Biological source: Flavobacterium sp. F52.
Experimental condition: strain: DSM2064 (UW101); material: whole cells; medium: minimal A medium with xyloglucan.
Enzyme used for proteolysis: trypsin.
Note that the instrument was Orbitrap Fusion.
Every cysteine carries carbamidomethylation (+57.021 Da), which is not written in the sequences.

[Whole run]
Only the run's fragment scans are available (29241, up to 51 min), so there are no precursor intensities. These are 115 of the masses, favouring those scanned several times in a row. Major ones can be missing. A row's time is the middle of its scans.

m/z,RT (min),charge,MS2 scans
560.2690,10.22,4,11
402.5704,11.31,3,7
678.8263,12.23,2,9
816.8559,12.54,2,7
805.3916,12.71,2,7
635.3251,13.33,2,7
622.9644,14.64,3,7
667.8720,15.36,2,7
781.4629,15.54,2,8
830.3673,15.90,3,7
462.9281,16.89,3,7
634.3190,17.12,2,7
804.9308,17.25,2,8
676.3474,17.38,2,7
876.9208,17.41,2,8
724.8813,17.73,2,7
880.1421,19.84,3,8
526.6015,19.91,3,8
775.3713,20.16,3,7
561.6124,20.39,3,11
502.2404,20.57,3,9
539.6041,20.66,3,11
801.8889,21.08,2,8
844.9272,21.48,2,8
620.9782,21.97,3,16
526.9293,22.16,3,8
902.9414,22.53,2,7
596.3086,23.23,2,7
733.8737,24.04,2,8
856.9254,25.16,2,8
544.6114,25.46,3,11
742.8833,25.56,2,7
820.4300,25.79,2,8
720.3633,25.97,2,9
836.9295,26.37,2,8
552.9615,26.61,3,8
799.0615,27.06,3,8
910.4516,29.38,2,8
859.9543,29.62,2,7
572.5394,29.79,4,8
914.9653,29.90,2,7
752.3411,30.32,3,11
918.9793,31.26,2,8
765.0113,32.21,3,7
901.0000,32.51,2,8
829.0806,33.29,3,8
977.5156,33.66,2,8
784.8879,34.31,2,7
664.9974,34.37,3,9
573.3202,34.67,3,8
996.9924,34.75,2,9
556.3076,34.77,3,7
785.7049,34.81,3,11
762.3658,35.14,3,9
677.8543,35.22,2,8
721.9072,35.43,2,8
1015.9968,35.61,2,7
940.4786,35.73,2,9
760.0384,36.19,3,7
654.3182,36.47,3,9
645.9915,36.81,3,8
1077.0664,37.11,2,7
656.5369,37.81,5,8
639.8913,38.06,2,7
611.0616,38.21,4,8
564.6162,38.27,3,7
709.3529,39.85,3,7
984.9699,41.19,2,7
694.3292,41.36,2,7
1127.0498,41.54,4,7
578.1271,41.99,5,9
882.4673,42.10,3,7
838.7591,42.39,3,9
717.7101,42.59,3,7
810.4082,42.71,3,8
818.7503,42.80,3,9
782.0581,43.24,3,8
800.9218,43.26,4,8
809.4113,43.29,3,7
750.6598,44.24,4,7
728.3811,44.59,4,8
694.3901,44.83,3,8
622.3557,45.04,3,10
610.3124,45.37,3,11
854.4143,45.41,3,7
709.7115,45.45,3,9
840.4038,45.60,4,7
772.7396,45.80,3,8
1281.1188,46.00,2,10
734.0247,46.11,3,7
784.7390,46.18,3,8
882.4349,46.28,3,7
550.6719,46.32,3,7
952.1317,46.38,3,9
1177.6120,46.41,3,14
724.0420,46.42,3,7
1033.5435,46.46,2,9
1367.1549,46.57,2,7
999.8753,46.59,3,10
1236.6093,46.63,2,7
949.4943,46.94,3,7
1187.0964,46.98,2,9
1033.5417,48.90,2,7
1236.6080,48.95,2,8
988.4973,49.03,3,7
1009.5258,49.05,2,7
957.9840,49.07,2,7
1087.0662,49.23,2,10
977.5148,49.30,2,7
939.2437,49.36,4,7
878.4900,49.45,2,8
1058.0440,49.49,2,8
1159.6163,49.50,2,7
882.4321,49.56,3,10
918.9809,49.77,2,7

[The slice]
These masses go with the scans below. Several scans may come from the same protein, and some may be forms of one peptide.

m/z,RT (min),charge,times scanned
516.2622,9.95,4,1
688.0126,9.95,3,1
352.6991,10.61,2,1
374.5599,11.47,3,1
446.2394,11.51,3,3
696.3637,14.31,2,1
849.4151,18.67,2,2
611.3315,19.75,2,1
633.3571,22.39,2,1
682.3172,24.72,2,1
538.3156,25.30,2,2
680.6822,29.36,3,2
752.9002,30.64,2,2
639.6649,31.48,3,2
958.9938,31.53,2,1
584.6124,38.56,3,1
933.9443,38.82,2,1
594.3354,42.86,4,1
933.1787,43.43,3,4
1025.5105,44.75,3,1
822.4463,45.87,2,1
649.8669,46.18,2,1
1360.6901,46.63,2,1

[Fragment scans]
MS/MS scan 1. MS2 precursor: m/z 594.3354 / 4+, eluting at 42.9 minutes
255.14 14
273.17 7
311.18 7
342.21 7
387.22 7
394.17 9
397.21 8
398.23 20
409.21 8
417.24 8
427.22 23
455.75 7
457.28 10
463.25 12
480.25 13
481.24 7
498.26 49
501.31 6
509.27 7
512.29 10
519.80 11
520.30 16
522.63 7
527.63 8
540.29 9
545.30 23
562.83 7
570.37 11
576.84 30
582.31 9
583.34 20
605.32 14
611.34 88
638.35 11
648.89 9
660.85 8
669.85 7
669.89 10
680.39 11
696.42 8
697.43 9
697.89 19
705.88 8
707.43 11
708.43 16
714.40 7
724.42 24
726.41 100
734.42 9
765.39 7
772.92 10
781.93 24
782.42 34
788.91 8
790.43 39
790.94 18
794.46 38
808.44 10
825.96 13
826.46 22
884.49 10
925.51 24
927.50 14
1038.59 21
Matched peaks: no assignments
Match: no confident match

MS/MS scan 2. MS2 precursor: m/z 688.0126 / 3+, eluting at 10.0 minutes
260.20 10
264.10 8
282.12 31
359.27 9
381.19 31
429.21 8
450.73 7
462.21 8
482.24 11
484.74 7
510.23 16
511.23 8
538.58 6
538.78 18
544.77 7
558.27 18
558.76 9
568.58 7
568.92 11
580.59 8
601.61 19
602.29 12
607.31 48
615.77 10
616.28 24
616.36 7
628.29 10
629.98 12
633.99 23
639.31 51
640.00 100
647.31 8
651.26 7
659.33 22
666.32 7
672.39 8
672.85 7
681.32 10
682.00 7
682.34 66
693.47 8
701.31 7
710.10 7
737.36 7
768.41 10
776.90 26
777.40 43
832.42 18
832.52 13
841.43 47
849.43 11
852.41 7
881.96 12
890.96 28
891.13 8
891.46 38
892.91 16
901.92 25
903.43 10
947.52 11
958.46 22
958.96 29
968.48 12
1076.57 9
Matched peaks: 260.20 = y2 +LK | 359.27 = y3 +V | 947.52 = y9 | 1076.57 = y10 +E | 538.78 = y10^2+ | 607.31 = y11^2+ +H | 776.90 = y14^2+ +PNK | 841.43 = y15^2+ +E | 890.96 = y16^2+ +V | 640.00 = y17^3+ +H | 282.12 = b3 +SGH | 381.19 = b4 +V | 510.23 = b5 +E | 849.43 = b8 +PNK | 558.27 = b10^2+ +HE | 615.77 = b11^2+ +D | 901.92 = b17^2+ | 958.46 = b18^2+ +L | 768.41 = y14-NH3^2+ | 832.42 = y15-H2O^2+ | 881.96 = y16-H2O^2+ | 264.10 = b3-H2O | 968.48 = b9-H2O | 484.74 = b9-H2O^2+ | 892.91 = b17-H2O^2+ | 482.24 = a5 | 682.00 = parent-H2O^3+ | 682.34 = parent-NH3^3+ | 777.40 = y14^2+ iso1 | 891.46 = y16^2+ iso1 | 958.96 = b18^2+ iso1
Match: SGHVEPNKHEDKNSGSVLK
Probability correct: 99%

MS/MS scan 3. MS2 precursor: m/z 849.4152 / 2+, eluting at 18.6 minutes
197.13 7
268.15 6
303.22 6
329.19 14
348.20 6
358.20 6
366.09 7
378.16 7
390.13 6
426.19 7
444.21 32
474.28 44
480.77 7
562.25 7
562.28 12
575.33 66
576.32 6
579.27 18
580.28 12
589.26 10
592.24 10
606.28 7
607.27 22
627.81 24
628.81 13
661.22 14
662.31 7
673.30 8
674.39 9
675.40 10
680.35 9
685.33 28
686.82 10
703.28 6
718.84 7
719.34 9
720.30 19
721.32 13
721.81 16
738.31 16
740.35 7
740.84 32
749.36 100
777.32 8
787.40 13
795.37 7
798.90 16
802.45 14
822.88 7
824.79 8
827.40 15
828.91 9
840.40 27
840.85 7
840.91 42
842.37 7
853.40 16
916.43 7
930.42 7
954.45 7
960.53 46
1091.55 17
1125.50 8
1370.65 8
Matched peaks: 303.22 = y2 +RK | 474.28 = y5 +GGG | 575.33 = y6 +T | 674.39 = y7 +V | 802.45 = y8 +Q | 960.53 = y10 +GT | 480.77 = y10^2+ | 1091.55 = y11 +M | 627.81 = y12^2+ +Y | 685.33 = y13^2+ +D | 749.36 = y14^2+ +Q | 798.90 = y15^2+ +V | 329.19 = b3 +TVQ | 444.21 = b4 +D | 607.27 = b5 +Y | 738.31 = b6 +M | 740.35 = y14-H2O^2+ | 740.84 = y14-NH3^2+ | 426.19 = b4-H2O | 589.26 = b5-H2O | 720.30 = b6-H2O | 777.32 = b7-H2O | 579.27 = a5 | 840.40 = parent-H2O^2+ | 840.91 = parent-NH3^2+
Match: TVQDYMGTQVTGGGRK
Probability correct: 70%
Alternative assignments: TVQDYMGTQVTGNRK - 25%
More than one peptide fits the precursor and some of the fragments.

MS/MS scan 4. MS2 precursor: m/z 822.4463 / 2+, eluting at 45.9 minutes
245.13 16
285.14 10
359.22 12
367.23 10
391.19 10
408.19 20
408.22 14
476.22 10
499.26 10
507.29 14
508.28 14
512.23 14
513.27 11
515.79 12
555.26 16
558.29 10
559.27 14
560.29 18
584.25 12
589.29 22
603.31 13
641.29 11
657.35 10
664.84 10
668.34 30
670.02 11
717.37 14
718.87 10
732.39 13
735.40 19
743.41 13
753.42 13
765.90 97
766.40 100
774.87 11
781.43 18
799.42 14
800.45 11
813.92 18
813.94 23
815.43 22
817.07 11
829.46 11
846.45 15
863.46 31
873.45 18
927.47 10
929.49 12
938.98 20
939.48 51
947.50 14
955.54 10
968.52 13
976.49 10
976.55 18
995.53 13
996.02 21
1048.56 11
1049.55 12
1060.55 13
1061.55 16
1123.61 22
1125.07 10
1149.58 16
Matched peaks: 408.22 = y3 +FNK | 507.29 = y4 +V | 735.40 = y6 +DI | 863.46 = y7 +Q | 976.55 = y8 +L | 1123.61 = y9 +F | 717.37 = y11^2+ +FY | 765.90 = y12^2+ +P | 668.34 = b5 | 781.43 = b6 +L | 813.94 = parent-NH3^2+ | 408.19 = int(PFY) | 555.26 = int(PFYF) | 766.40 = y12^2+ iso1
Match: IPFYFLQDIVFNK
Probability correct: 99%

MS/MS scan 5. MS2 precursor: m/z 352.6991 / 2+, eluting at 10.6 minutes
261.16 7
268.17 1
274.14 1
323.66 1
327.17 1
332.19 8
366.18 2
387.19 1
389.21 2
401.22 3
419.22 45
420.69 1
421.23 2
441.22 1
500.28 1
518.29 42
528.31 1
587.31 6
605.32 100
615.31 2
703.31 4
Matched peaks: 261.16 = y3 +GGK | 332.19 = y4 +A | 419.22 = y5 +S | 518.29 = y6 +V | 605.32 = y7 +S | 401.22 = y5-H2O | 500.28 = y6-H2O | 587.31 = y7-H2O | 268.17 = b3-H2O | 274.14 = int(SVS)
Match: VSVSAGGK
Probability correct: 99%
Protein: DUF2807 domain containing protein (NU08_0614, A0A444W2H2, Flavobacterium anhuiense)

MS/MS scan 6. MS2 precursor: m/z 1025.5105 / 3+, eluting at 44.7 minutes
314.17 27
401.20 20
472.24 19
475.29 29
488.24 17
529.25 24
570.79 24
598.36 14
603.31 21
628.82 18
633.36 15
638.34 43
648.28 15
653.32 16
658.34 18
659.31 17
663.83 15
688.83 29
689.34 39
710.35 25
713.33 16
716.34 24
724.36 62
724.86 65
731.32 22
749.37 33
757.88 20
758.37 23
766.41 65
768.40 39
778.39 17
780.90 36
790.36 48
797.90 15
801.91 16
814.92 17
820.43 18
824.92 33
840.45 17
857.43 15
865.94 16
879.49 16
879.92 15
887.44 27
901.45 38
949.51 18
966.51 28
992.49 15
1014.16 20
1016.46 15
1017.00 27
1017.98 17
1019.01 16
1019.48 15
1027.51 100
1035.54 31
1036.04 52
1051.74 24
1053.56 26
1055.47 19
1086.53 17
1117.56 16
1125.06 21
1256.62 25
Matched peaks: 475.29 = y4 | 638.34 = y5 +Y | 766.41 = y6 +Q | 879.49 = y7 +I | 966.51 = y8 +S | 1053.56 = y9 +S | 570.79 = y10^2+ +S | 663.83 = y12^2+ +AD | 757.88 = y14^2+ +ST | 992.49 = y19^2+ | 1086.53 = y21^2+ +ST | 314.17 = b3 +ALE | 401.20 = b4 +S | 472.24 = b5 +A | 790.36 = b8 +GNF | 749.37 = y6-NH3 | 949.51 = y8-NH3 | 1035.54 = y9-H2O
Match: ALESAGNFLSTLDGALSTADSSSIQYSLQK
Probability correct: 99%

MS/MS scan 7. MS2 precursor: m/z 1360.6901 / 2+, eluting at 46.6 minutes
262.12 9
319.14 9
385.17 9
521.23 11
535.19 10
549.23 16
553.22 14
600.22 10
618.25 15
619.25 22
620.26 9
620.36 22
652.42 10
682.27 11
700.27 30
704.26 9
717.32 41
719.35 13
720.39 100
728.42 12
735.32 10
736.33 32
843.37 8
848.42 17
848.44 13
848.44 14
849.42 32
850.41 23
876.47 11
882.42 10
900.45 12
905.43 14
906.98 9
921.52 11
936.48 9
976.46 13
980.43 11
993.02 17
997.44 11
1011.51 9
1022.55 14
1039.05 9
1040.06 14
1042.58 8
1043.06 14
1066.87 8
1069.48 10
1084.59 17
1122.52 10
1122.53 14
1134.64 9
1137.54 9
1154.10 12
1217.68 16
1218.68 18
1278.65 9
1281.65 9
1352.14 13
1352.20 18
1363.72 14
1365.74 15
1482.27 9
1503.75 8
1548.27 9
Matched peaks: 720.39 = y6 | 848.44 = y7 +Q | 1084.59 = y20^2+ | 700.27 = b7 | 997.44 = b10 +PLS | 535.19 = b6-H2O | 682.27 = b7-H2O
Match: GMSGGYFPLSAVIASAYVTQPFIDTK
Probability correct: 60%
Alternative assignments: something else - 40%

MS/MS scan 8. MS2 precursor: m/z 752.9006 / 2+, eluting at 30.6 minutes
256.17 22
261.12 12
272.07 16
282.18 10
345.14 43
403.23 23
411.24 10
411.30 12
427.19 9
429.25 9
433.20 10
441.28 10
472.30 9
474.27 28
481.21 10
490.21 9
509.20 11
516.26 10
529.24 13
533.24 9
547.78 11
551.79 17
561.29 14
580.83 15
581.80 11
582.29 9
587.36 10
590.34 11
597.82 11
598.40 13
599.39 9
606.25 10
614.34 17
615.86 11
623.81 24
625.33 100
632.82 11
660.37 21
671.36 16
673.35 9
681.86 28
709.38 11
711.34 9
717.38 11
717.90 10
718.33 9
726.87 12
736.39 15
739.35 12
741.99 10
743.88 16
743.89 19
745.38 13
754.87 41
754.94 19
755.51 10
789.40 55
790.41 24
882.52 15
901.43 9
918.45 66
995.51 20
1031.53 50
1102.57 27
Matched peaks: 433.20 = y3 +EER | 561.29 = y4 +K | 660.37 = y5 +V | 789.40 = y6 +E | 918.45 = y7 +E | 1031.53 = y8 +I | 516.26 = y8^2+ | 1102.57 = y9 +A | 551.79 = y9^2+ | 625.33 = y10^2+ +F | 681.86 = y11^2+ +L | 717.38 = y12^2+ +A | 403.23 = b4 | 474.27 = b5 +A | 587.36 = b6 +I | 901.43 = y7-NH3 | 673.35 = y11-NH3^2+ | 743.89 = parent-H2O^2+
Match: AALFAIEEVKEER
Probability correct: 99%
Protein: 5-methyltetrahydrofolate--homocysteine methyltransferase (SAMN02927916_0422, A0ABY0L834, Flavobacterium anhuiense)

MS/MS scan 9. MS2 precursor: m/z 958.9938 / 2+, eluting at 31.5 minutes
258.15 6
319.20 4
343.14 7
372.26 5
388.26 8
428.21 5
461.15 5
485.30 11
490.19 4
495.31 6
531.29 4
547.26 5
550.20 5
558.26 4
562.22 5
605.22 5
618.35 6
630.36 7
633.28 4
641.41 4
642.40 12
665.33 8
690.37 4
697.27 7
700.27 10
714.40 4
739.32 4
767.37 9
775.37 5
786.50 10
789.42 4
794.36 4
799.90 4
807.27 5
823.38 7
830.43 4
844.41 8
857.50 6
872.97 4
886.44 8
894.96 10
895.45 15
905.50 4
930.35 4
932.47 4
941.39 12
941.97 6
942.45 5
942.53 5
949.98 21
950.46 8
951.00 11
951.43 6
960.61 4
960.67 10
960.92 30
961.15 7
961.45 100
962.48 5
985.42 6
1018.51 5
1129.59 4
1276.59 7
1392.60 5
Matched peaks: 388.26 = y3 +LQK | 485.30 = y4 +P | 641.41 = y5 +R | 1018.51 = y8 +DFD | 630.36 = y10^2+ +LK | 714.40 = y12^2+ +AP | 490.19 = b4 | 1276.59 = b11 | 258.15 = y2-NH3 | 1129.59 = y9-NH3 | 343.14 = b3-H2O | 949.98 = parent-H2O^2+
Match: SSWEAPLKDFDRPLQK
Probability correct: 90%

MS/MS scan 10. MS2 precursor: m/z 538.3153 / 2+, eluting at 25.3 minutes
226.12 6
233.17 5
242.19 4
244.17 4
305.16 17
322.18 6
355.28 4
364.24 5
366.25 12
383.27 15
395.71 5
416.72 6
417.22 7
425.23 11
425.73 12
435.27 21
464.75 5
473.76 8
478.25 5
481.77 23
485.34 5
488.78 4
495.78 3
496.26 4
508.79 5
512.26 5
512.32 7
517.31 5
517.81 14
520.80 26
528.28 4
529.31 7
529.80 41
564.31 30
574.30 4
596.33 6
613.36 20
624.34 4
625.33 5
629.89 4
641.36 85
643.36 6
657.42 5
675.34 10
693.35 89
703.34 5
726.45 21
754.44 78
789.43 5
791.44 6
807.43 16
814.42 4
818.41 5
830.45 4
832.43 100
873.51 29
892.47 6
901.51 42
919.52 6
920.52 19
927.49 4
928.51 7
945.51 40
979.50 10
Matched peaks: 435.27 = y3 +LFR | 564.31 = y4 +E | 693.35 = y5 +E | 425.23 = y6^2+ +R | 481.77 = y7^2+ +L | 383.27 = b3 +LLR | 512.32 = b4 +E | 641.36 = b5 +E | 754.44 = b6 +L | 901.51 = b7 +F | 305.16 = y2-NH3 | 675.34 = y5-H2O | 832.43 = y6-NH3 | 416.72 = y6-NH3^2+ | 945.51 = y7-NH3 | 366.25 = b3-NH3 | 624.34 = b5-NH3 | 355.28 = a3 | 613.36 = a5 | 726.45 = a6 | 873.51 = a7 | 529.31 = parent-H2O^2+ | 529.80 = parent-NH3^2+ | 528.28 = int(LREE)
Match: LLREELFR
Probability correct: 99%

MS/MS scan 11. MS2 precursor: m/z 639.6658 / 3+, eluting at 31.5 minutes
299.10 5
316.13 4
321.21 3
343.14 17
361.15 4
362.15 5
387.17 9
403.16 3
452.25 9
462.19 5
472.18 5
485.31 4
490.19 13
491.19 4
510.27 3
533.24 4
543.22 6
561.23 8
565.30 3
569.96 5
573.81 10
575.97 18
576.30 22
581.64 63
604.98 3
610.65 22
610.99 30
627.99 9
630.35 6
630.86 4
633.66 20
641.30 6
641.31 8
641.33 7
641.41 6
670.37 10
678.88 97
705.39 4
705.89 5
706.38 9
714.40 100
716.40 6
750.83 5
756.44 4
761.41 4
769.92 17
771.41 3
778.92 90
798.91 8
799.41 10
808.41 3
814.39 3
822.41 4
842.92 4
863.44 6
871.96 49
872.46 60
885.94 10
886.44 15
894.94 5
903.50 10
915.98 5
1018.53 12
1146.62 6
Same neutral mass as scan 9, at another charge and at about the same time. Shared peaks include scan 9's b4, y4, y5, y8, y10^2+ and y12^2+.
Matched peaks: 485.31 = y4 | 641.41 = y5 +R | 321.21 = y5^2+ | 756.44 = y6 +D | 903.50 = y7 +F | 452.25 = y7^2+ | 1018.53 = y8 +D | 1146.62 = y9 +K | 573.81 = y9^2+ | 630.35 = y10^2+ +L | 678.88 = y11^2+ +P | 714.40 = y12^2+ +A | 778.92 = y13^2+ +E | 871.96 = y14^2+ +W | 581.64 = y14^3+ | 610.65 = y15^3+ +S | 361.15 = b3 +SSW | 490.19 = b4 +E | 561.23 = b5 +A | 885.94 = b15^2+ | 565.30 = y9-NH3^2+ | 670.37 = y11-NH3^2+ | 705.39 = y12-H2O^2+ | 705.89 = y12-NH3^2+ | 769.92 = y13-H2O^2+ | 863.44 = y14-NH3^2+ | 343.14 = b3-H2O | 472.18 = b4-H2O | 543.22 = b5-H2O | 462.19 = a4 | 633.66 = parent-H2O^3+ | 316.13 = int(WE) | 387.17 = int(WEA) | 403.16 = int(SWE) | 610.99 = y15^3+ iso1 | 872.46 = y14^2+ iso1 | 886.44 = b15^2+ iso1
Match: SSWEAPLKDFDRPLQK
Probability correct: 99%

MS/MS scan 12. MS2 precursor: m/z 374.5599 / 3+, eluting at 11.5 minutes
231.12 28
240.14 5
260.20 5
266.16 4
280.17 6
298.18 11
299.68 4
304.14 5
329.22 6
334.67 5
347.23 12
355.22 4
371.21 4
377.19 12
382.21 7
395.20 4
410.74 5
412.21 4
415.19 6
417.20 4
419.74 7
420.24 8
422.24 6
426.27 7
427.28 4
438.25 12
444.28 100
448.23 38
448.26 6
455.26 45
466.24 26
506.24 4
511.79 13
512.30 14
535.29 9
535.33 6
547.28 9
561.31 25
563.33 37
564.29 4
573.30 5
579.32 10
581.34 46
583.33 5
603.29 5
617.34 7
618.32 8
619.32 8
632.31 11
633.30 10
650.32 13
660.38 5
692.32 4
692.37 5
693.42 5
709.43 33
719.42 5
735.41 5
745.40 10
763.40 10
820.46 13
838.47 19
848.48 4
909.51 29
Matched peaks: 260.20 = y2 +IK | 347.23 = y3 +S | 444.28 = y4 +P | 581.34 = y5 +H | 709.43 = y6 +K | 355.22 = y6^2+ | 838.47 = y7 +E | 419.74 = y7^2+ | 280.17 = y7^3+ | 909.51 = y8 +A | 455.26 = y8^2+ | 329.22 = y3-H2O | 426.27 = y4-H2O | 563.33 = y5-H2O | 820.46 = y7-H2O | 410.74 = y7-H2O^2+ | 660.38 = b6-H2O | 266.16 = int(KH) | 377.19 = int(EKH-H2O) | 395.20 = int(EKH) | 466.24 = int(AEKH) | 420.24 = y7^2+ iso1
Match: VLAEKHPSIK
Probability correct: 99%

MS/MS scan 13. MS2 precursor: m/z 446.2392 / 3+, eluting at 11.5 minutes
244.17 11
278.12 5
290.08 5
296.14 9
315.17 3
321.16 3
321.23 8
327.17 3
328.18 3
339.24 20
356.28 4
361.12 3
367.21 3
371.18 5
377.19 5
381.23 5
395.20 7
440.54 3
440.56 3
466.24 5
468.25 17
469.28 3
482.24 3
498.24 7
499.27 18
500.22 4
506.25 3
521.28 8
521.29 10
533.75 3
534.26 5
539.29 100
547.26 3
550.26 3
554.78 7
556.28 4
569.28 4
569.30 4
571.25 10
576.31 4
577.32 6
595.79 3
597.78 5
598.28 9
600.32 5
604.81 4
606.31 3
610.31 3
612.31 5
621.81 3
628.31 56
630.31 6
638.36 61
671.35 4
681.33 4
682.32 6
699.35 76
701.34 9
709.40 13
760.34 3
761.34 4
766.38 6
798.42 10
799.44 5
Matched peaks: 244.17 = y2 +PK | 381.23 = y3 +H | 468.25 = y4 +S | 539.29 = y5 +A | 638.36 = y6 +V | 709.40 = y7 +A | 556.28 = y10^2+ +ICE | 604.81 = y11^2+ +P | 339.24 = b3 +KPI | 499.27 = b4 +C | 628.31 = b5 +E | 699.35 = b6 +A | 798.42 = b7 +V | 595.79 = b11^2+ | 521.28 = y5-H2O | 321.23 = b3-H2O | 482.24 = b4-NH3 | 610.31 = b5-H2O | 681.33 = b6-H2O | 682.32 = b6-NH3 | 600.32 = a5 | 671.35 = a6 | 440.56 = parent-NH3^3+ | 278.12 = int(ASH-H2O) | 290.08 = int(CE) | 296.14 = int(ASH) | 361.12 = int(CEA) | 395.20 = int(VASH) | 500.22 = int(PICE) | 571.25 = int(PICEA)
Match: KPICEAVASHPK
Probability correct: 99%

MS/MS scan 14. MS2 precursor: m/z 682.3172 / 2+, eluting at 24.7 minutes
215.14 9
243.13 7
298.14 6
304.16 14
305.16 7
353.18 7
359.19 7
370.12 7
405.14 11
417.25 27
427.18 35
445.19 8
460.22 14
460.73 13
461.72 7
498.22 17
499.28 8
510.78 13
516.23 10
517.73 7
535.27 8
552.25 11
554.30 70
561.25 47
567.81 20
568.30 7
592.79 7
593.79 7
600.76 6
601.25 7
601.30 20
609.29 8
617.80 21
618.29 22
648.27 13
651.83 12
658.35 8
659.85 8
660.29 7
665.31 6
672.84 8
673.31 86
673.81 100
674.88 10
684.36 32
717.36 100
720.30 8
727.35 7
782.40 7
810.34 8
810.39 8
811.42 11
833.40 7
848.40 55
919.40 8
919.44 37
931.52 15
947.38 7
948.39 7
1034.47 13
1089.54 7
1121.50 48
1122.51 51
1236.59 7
Matched peaks: 304.16 = y2 +ER | 417.25 = y3 +I | 554.30 = y4 +H | 717.36 = y5 +Y | 359.19 = y5^2+ | 848.40 = y6 +M | 919.44 = y7 +A | 460.22 = y7^2+ | 1034.47 = y8 +D | 517.73 = y8^2+ | 1121.50 = y9 +S | 561.25 = y9^2+ | 617.80 = y10^2+ +L | 243.13 = b2 +EL | 445.19 = b4 +SD | 516.23 = b5 +A | 810.34 = b7 +MY | 947.38 = b8 +H | 552.25 = y9-H2O^2+ | 427.18 = b4-H2O | 498.22 = b5-H2O | 215.14 = a2 | 919.40 = a8 | 673.31 = parent-H2O^2+ | 405.14 = int(SDAM) | 618.29 = y10^2+ iso1 | 673.81 = parent-H2O^2+ iso1 | 948.39 = b8 iso1 | 1122.51 = y9 iso1
Match: ELSDAMYHIER
Probability correct: 99%
Protein: DNA polymerase III gamma/tau subunits-like protein (NU08_0580, A0A444W233, Flavobacterium anhuiense)

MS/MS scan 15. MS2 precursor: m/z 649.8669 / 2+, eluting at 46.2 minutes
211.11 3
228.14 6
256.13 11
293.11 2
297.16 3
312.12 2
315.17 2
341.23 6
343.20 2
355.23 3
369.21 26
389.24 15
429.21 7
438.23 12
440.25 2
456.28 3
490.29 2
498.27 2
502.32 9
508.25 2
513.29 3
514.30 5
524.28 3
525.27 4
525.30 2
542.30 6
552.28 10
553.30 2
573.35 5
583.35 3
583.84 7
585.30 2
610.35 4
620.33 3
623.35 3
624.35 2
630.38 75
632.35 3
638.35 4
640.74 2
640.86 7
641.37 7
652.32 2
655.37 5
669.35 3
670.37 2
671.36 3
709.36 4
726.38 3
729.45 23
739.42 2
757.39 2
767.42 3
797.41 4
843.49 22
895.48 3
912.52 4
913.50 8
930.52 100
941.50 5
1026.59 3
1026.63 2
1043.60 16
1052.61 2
Matched peaks: 389.24 = y3 +IEK | 502.32 = y4 +L | 630.38 = y5 +Q | 228.14 = b2 +IN | 669.35 = b6 | 797.41 = b7 +Q | 652.32 = b6-NH3 | 640.86 = parent-H2O^2+ | 641.37 = parent-NH3^2+ | 355.23 = int(QLI)
Match: INVDINQLIEK
Probability correct: 85%
Alternative assignments: something else - 15%
Protein: DUF2971 domain containing protein (SAMN02927916_3834, A0ABY0M0R9, Flavobacterium anhuiense)

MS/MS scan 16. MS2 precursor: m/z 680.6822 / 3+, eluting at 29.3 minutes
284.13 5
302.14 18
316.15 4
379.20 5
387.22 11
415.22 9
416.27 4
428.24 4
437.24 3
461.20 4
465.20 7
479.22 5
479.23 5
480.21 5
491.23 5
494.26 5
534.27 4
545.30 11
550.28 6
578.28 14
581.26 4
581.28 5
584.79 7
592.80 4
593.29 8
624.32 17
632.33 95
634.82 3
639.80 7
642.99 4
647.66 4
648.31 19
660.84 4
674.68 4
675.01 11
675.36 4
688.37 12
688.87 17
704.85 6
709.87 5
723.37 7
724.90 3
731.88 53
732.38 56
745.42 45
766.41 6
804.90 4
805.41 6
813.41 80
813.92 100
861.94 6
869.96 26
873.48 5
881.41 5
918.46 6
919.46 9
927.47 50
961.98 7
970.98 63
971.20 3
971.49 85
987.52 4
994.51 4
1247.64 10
Matched peaks: 545.30 = y4 | 632.33 = y5 +S | 745.42 = y6 +I | 873.48 = y7 +Q | 987.52 = y8 +N | 494.26 = y8^2+ | 1247.64 = y10 +PY | 624.32 = y10^2+ | 688.37 = y11^2+ +K | 731.88 = y12^2+ +S | 813.41 = y13^2+ +Y | 869.96 = y14^2+ +L | 927.47 = y15^2+ +D | 970.98 = y16^2+ +S | 647.66 = y16^3+ | 302.14 = b3 +VSD | 415.22 = b4 +L | 578.28 = b5 +Y | 648.31 = b11^2+ | 704.85 = b12^2+ +I | 428.24 = y7-H2O^2+ | 723.37 = y12-NH3^2+ | 804.90 = y13-NH3^2+ | 918.46 = y15-H2O^2+ | 961.98 = y16-H2O^2+ | 284.13 = b3-H2O | 639.80 = b11-NH3^2+ | 387.22 = a4 | 550.28 = a5 | 674.68 = parent-H2O^3+ | 675.01 = parent-NH3^3+ | 316.15 = int(SDL) | 379.20 = int(YSK) | 688.87 = y11^2+ iso1 | 732.38 = y12^2+ iso1 | 805.41 = y13-NH3^2+ iso1 | 813.92 = y13^2+ iso1 | 971.49 = y16^2+ iso1
Match: VSDLYSKPYNQISEQLR
Probability correct: 99%

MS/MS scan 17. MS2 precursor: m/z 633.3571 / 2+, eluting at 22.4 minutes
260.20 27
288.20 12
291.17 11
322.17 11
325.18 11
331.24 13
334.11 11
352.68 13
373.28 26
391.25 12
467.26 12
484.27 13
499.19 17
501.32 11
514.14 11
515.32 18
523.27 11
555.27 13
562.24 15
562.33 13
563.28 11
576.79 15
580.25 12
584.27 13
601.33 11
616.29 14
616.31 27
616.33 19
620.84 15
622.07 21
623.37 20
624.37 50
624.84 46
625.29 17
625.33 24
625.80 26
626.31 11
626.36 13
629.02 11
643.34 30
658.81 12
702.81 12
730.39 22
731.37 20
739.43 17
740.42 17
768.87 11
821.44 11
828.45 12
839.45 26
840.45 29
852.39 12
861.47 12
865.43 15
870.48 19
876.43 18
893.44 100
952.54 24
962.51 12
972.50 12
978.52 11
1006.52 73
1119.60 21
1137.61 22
Matched peaks: 260.20 = y2 +IK | 373.28 = y3 +L | 623.37 = y5 +SY | 839.45 = y7 +TD | 1137.61 = y10 +GQL | 643.34 = b6 | 322.17 = b6^2+ | 893.44 = b8 +SY | 1006.52 = b9 +L | 1119.60 = b10 +I | 821.44 = y7-H2O | 625.33 = b6-H2O | 626.31 = b6-NH3 | 865.43 = a8 | 978.52 = a9 | 624.84 = parent-NH3^2+
Match: KGQLTDSYLIK
Probability correct: 99%

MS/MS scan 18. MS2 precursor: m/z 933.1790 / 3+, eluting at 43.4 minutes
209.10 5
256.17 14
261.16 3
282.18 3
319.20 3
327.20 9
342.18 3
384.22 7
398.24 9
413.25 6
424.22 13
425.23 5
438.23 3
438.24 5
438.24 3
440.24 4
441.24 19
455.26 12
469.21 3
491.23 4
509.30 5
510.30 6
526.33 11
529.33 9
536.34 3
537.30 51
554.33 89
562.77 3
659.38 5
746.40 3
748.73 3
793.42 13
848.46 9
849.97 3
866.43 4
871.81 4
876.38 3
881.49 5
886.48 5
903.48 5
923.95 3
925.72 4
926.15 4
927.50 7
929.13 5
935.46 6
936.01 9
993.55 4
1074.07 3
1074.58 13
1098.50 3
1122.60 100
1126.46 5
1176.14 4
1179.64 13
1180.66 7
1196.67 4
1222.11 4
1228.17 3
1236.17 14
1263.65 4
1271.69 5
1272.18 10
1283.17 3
Matched peaks: 319.20 = y3 +TAK | 529.33 = y5 +PL | 903.48 = y8 +PYN | 793.42 = y14^2+ | 849.97 = y15^2+ +L | 936.01 = y17^2+ +TA | 1074.07 = y19^2+ +YI | 1122.60 = y20^2+ +P | 1236.17 = y22^2+ +NL | 1271.69 = y23^2+ +A | 256.17 = b3 +GVV | 327.20 = b4 +A | 441.24 = b5 +N | 554.33 = b6 +L | 886.48 = y8-NH3 | 424.22 = b5-NH3 | 537.30 = b6-NH3 | 413.25 = a5 | 927.50 = parent-NH3^3+ | 384.22 = int(VVAN) | 398.24 = int(VANL) | 659.38 = int(PYITAL) | 1272.18 = y23^2+ iso1
Match: GVVANLPYITALPHFTTVPYNPLTAK
Probability correct: 90%

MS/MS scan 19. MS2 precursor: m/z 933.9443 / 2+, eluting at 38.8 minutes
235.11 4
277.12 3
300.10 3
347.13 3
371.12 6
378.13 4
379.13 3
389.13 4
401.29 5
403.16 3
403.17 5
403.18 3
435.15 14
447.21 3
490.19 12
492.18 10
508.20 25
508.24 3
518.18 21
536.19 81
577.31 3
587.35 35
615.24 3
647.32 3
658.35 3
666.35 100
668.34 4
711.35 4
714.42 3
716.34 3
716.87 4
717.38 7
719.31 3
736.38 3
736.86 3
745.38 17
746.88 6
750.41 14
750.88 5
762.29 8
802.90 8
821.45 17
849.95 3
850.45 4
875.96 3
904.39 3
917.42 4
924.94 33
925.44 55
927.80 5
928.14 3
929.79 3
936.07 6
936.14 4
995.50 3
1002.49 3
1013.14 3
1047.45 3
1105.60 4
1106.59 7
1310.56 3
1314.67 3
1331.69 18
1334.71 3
Matched peaks: 401.29 = y3 +IIR | 587.35 = y5 +GE | 750.41 = y6 +Y | 821.45 = y7 +A | 1105.60 = y10 +GNL | 1331.69 = y12 +PE | 666.35 = y12^2+ | 716.87 = y13^2+ +T | 745.38 = y14^2+ +G | 802.90 = y15^2+ +D | 378.13 = b3 +DFD | 435.15 = b4 +G | 536.19 = b5 +T | 762.29 = b7 +PE | 1314.67 = y12-NH3 | 736.38 = y14-H2O^2+ | 518.18 = b5-H2O | 615.24 = b6-H2O | 235.11 = a2 | 508.20 = a5 | 924.94 = parent-H2O^2+ | 925.44 = parent-NH3^2+ | 717.38 = y13^2+ iso1
Match: DFDGTPEGNLAYGEIIR
Probability correct: 99%

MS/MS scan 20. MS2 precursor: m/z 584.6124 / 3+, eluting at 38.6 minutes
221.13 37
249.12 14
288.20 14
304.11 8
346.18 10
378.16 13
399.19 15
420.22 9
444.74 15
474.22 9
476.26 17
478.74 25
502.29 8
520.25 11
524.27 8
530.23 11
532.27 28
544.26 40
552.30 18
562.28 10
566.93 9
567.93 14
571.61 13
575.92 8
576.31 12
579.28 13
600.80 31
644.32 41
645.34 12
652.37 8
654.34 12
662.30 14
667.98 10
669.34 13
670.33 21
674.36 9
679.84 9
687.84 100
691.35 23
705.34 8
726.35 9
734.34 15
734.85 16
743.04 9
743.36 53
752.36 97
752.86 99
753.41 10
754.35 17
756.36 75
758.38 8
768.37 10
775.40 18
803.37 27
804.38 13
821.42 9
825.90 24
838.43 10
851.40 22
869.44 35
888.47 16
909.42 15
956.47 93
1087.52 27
Matched peaks: 288.20 = y2 +LR | 532.27 = y4 +DE | 669.34 = y5 +H | 756.36 = y6 +S | 869.44 = y7 +L | 956.47 = y8 +S | 478.74 = y8^2+ | 1087.52 = y9 +M | 544.26 = y9^2+ | 600.80 = y10^2+ +L | 644.32 = y11^2+ +S | 687.84 = y12^2+ +S | 752.36 = y13^2+ +E | 825.90 = y14^2+ +F | 249.12 = b2 +TF | 378.16 = b3 +E | 743.36 = y13-H2O^2+ | 221.13 = a2 | 304.11 = int(ESS) | 752.86 = y13^2+ iso1
Match: TFESSLMSLSHDELR
Probability correct: 99%

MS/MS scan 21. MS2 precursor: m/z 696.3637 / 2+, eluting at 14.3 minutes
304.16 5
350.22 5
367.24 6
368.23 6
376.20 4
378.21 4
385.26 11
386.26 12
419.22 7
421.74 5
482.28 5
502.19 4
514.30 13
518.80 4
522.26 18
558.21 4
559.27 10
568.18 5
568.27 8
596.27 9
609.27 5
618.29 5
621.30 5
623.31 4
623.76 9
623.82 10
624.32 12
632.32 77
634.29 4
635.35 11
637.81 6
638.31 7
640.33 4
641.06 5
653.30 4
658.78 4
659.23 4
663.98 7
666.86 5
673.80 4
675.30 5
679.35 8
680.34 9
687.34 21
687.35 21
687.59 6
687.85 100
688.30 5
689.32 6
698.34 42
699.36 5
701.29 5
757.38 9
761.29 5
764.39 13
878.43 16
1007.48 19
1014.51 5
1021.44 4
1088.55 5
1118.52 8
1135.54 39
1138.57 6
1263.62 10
Matched peaks: 304.16 = y2 +ER | 522.26 = y4 +FA | 635.35 = y5 +L | 764.39 = y6 +E | 878.43 = y7 +N | 1007.48 = y8 +E | 1135.54 = y9 +Q | 568.27 = y9^2+ | 1263.62 = y10 +K | 632.32 = y10^2+ | 385.26 = b3 +KKQ | 514.30 = b4 +E | 757.38 = b6 +NE | 1118.52 = y9-NH3 | 559.27 = y9-H2O^2+ | 623.31 = y10-H2O^2+ | 623.82 = y10-NH3^2+ | 367.24 = b3-H2O | 368.23 = b3-NH3 | 687.35 = parent-H2O^2+ | 687.85 = parent-NH3^2+ | 624.32 = y10-NH3^2+ iso1
Match: KKQENELFAER
Probability correct: 99%
Protein: Caldesmon (NU08_0490, A0A444W5J1, Flavobacterium anhuiense)

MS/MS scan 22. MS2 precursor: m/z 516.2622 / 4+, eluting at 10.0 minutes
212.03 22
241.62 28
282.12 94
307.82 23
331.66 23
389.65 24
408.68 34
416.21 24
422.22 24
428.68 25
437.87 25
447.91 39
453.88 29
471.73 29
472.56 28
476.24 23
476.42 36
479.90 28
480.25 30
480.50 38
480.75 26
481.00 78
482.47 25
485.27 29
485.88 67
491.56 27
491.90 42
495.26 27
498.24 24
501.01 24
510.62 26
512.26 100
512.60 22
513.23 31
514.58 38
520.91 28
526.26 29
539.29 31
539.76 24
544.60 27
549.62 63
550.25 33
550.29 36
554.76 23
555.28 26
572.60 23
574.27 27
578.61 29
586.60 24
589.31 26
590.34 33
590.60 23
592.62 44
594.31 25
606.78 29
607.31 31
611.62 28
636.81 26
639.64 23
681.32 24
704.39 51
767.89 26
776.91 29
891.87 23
Same neutral mass as scan 2, in a different charge state and at about the same time. The peaks in common include scan 2's b3, y11^2+ and y14^2+.
Matched peaks: 704.39 = y7 | 607.31 = y11^2+ | 447.91 = y12^3+ +K | 776.91 = y14^2+ +PN | 594.31 = y16^3+ +VE | 480.25 = y17^4+ +H | 282.12 = b3 +SGH | 491.56 = b13^3+ | 767.89 = y14-H2O^2+ | 416.21 = b8-H2O^2+ | 606.78 = b11-H2O^2+ | 480.50 = y17^4+ iso1 | 480.75 = y17^4+ iso2 | 491.90 = b13^3+ iso1
Match: SGHVEPNKHEDKNSGSVLK
Probability correct: 90%

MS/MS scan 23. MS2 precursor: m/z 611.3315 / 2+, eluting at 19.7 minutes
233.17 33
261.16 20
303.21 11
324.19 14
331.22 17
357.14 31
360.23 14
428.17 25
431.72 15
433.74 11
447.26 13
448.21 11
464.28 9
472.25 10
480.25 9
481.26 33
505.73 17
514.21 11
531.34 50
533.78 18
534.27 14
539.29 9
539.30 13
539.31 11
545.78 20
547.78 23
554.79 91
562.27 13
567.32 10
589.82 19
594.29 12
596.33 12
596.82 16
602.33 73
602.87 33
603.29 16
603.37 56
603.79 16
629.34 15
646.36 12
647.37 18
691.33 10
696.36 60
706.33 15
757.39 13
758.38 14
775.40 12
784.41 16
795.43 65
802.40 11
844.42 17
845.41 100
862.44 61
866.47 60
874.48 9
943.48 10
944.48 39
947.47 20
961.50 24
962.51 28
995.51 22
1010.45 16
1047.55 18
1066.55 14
Matched peaks: 331.22 = y2 +RR | 531.34 = y4 +TV | 646.36 = y5 +D | 775.40 = y6 +E | 862.44 = y7 +S | 431.72 = y7^2+ | 961.50 = y8 +V | 481.26 = y8^2+ | 554.79 = y9^2+ +F | 261.16 = b2 +LF | 360.23 = b3 +V | 447.26 = b4 +S | 691.33 = b6 +ED | 1047.55 = b9 +TVR | 629.34 = y5-NH3 | 757.39 = y6-H2O | 758.38 = y6-NH3 | 844.42 = y7-H2O | 845.41 = y7-NH3 | 943.48 = y8-H2O | 944.48 = y8-NH3 | 472.25 = y8-H2O^2+ | 545.78 = y9-H2O^2+ | 233.17 = a2 | 602.33 = parent-H2O^2+ | 962.51 = y8 iso1
Match: LFVSEDTVRR
Probability correct: 99%

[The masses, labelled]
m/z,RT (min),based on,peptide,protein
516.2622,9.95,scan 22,SGHVEPNKHEDKNSGSVLK,-
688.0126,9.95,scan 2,SGHVEPNKHEDKNSGSVLK,-
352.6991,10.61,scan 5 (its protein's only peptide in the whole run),VSVSAGGK,DUF2807 domain containing protein (A0A444W2H2) (rests on one peptide)
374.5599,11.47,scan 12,VLAEKHPSIK,-
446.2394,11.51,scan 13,KPICEAVASHPK,-
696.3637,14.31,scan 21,KKQENELFAER,Caldesmon (A0A444W5J1)
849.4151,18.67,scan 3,TVQDYMGTQVTGGGRK (uncertain),-
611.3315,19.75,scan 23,LFVSEDTVRR,-
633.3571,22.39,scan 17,KGQLTDSYLIK,-
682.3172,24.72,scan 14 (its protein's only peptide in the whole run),ELSDAMYHIER,DNA polymerase III gamma/tau subunits-like protein (A0A444W233) (rests on one peptide)
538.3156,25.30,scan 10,LLREELFR,-
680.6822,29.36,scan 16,VSDLYSKPYNQISEQLR,-
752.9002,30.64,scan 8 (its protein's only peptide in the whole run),AALFAIEEVKEER,5-methyltetrahydrofolate--homocysteine methyltransferase (A0ABY0L834) (rests on one peptide)
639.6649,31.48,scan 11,SSWEAPLKDFDRPLQK,-
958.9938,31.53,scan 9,SSWEAPLKDFDRPLQK,-
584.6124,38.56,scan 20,TFESSLMSLSHDELR,-
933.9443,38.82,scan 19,DFDGTPEGNLAYGEIIR,-
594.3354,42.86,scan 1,unlabelled,-
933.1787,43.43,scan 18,GVVANLPYITALPHFTTVPYNPLTAK,-
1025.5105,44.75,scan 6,ALESAGNFLSTLDGALSTADSSSIQYSLQK,-
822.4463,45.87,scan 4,IPFYFLQDIVFNK,-
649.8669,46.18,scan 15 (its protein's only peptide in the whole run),INVDINQLIEK,DUF2971 domain containing protein (A0ABY0M0R9) (rests on one peptide)
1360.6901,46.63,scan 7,GMSGGYFPLSAVIASAYVTQPFIDTK (uncertain),-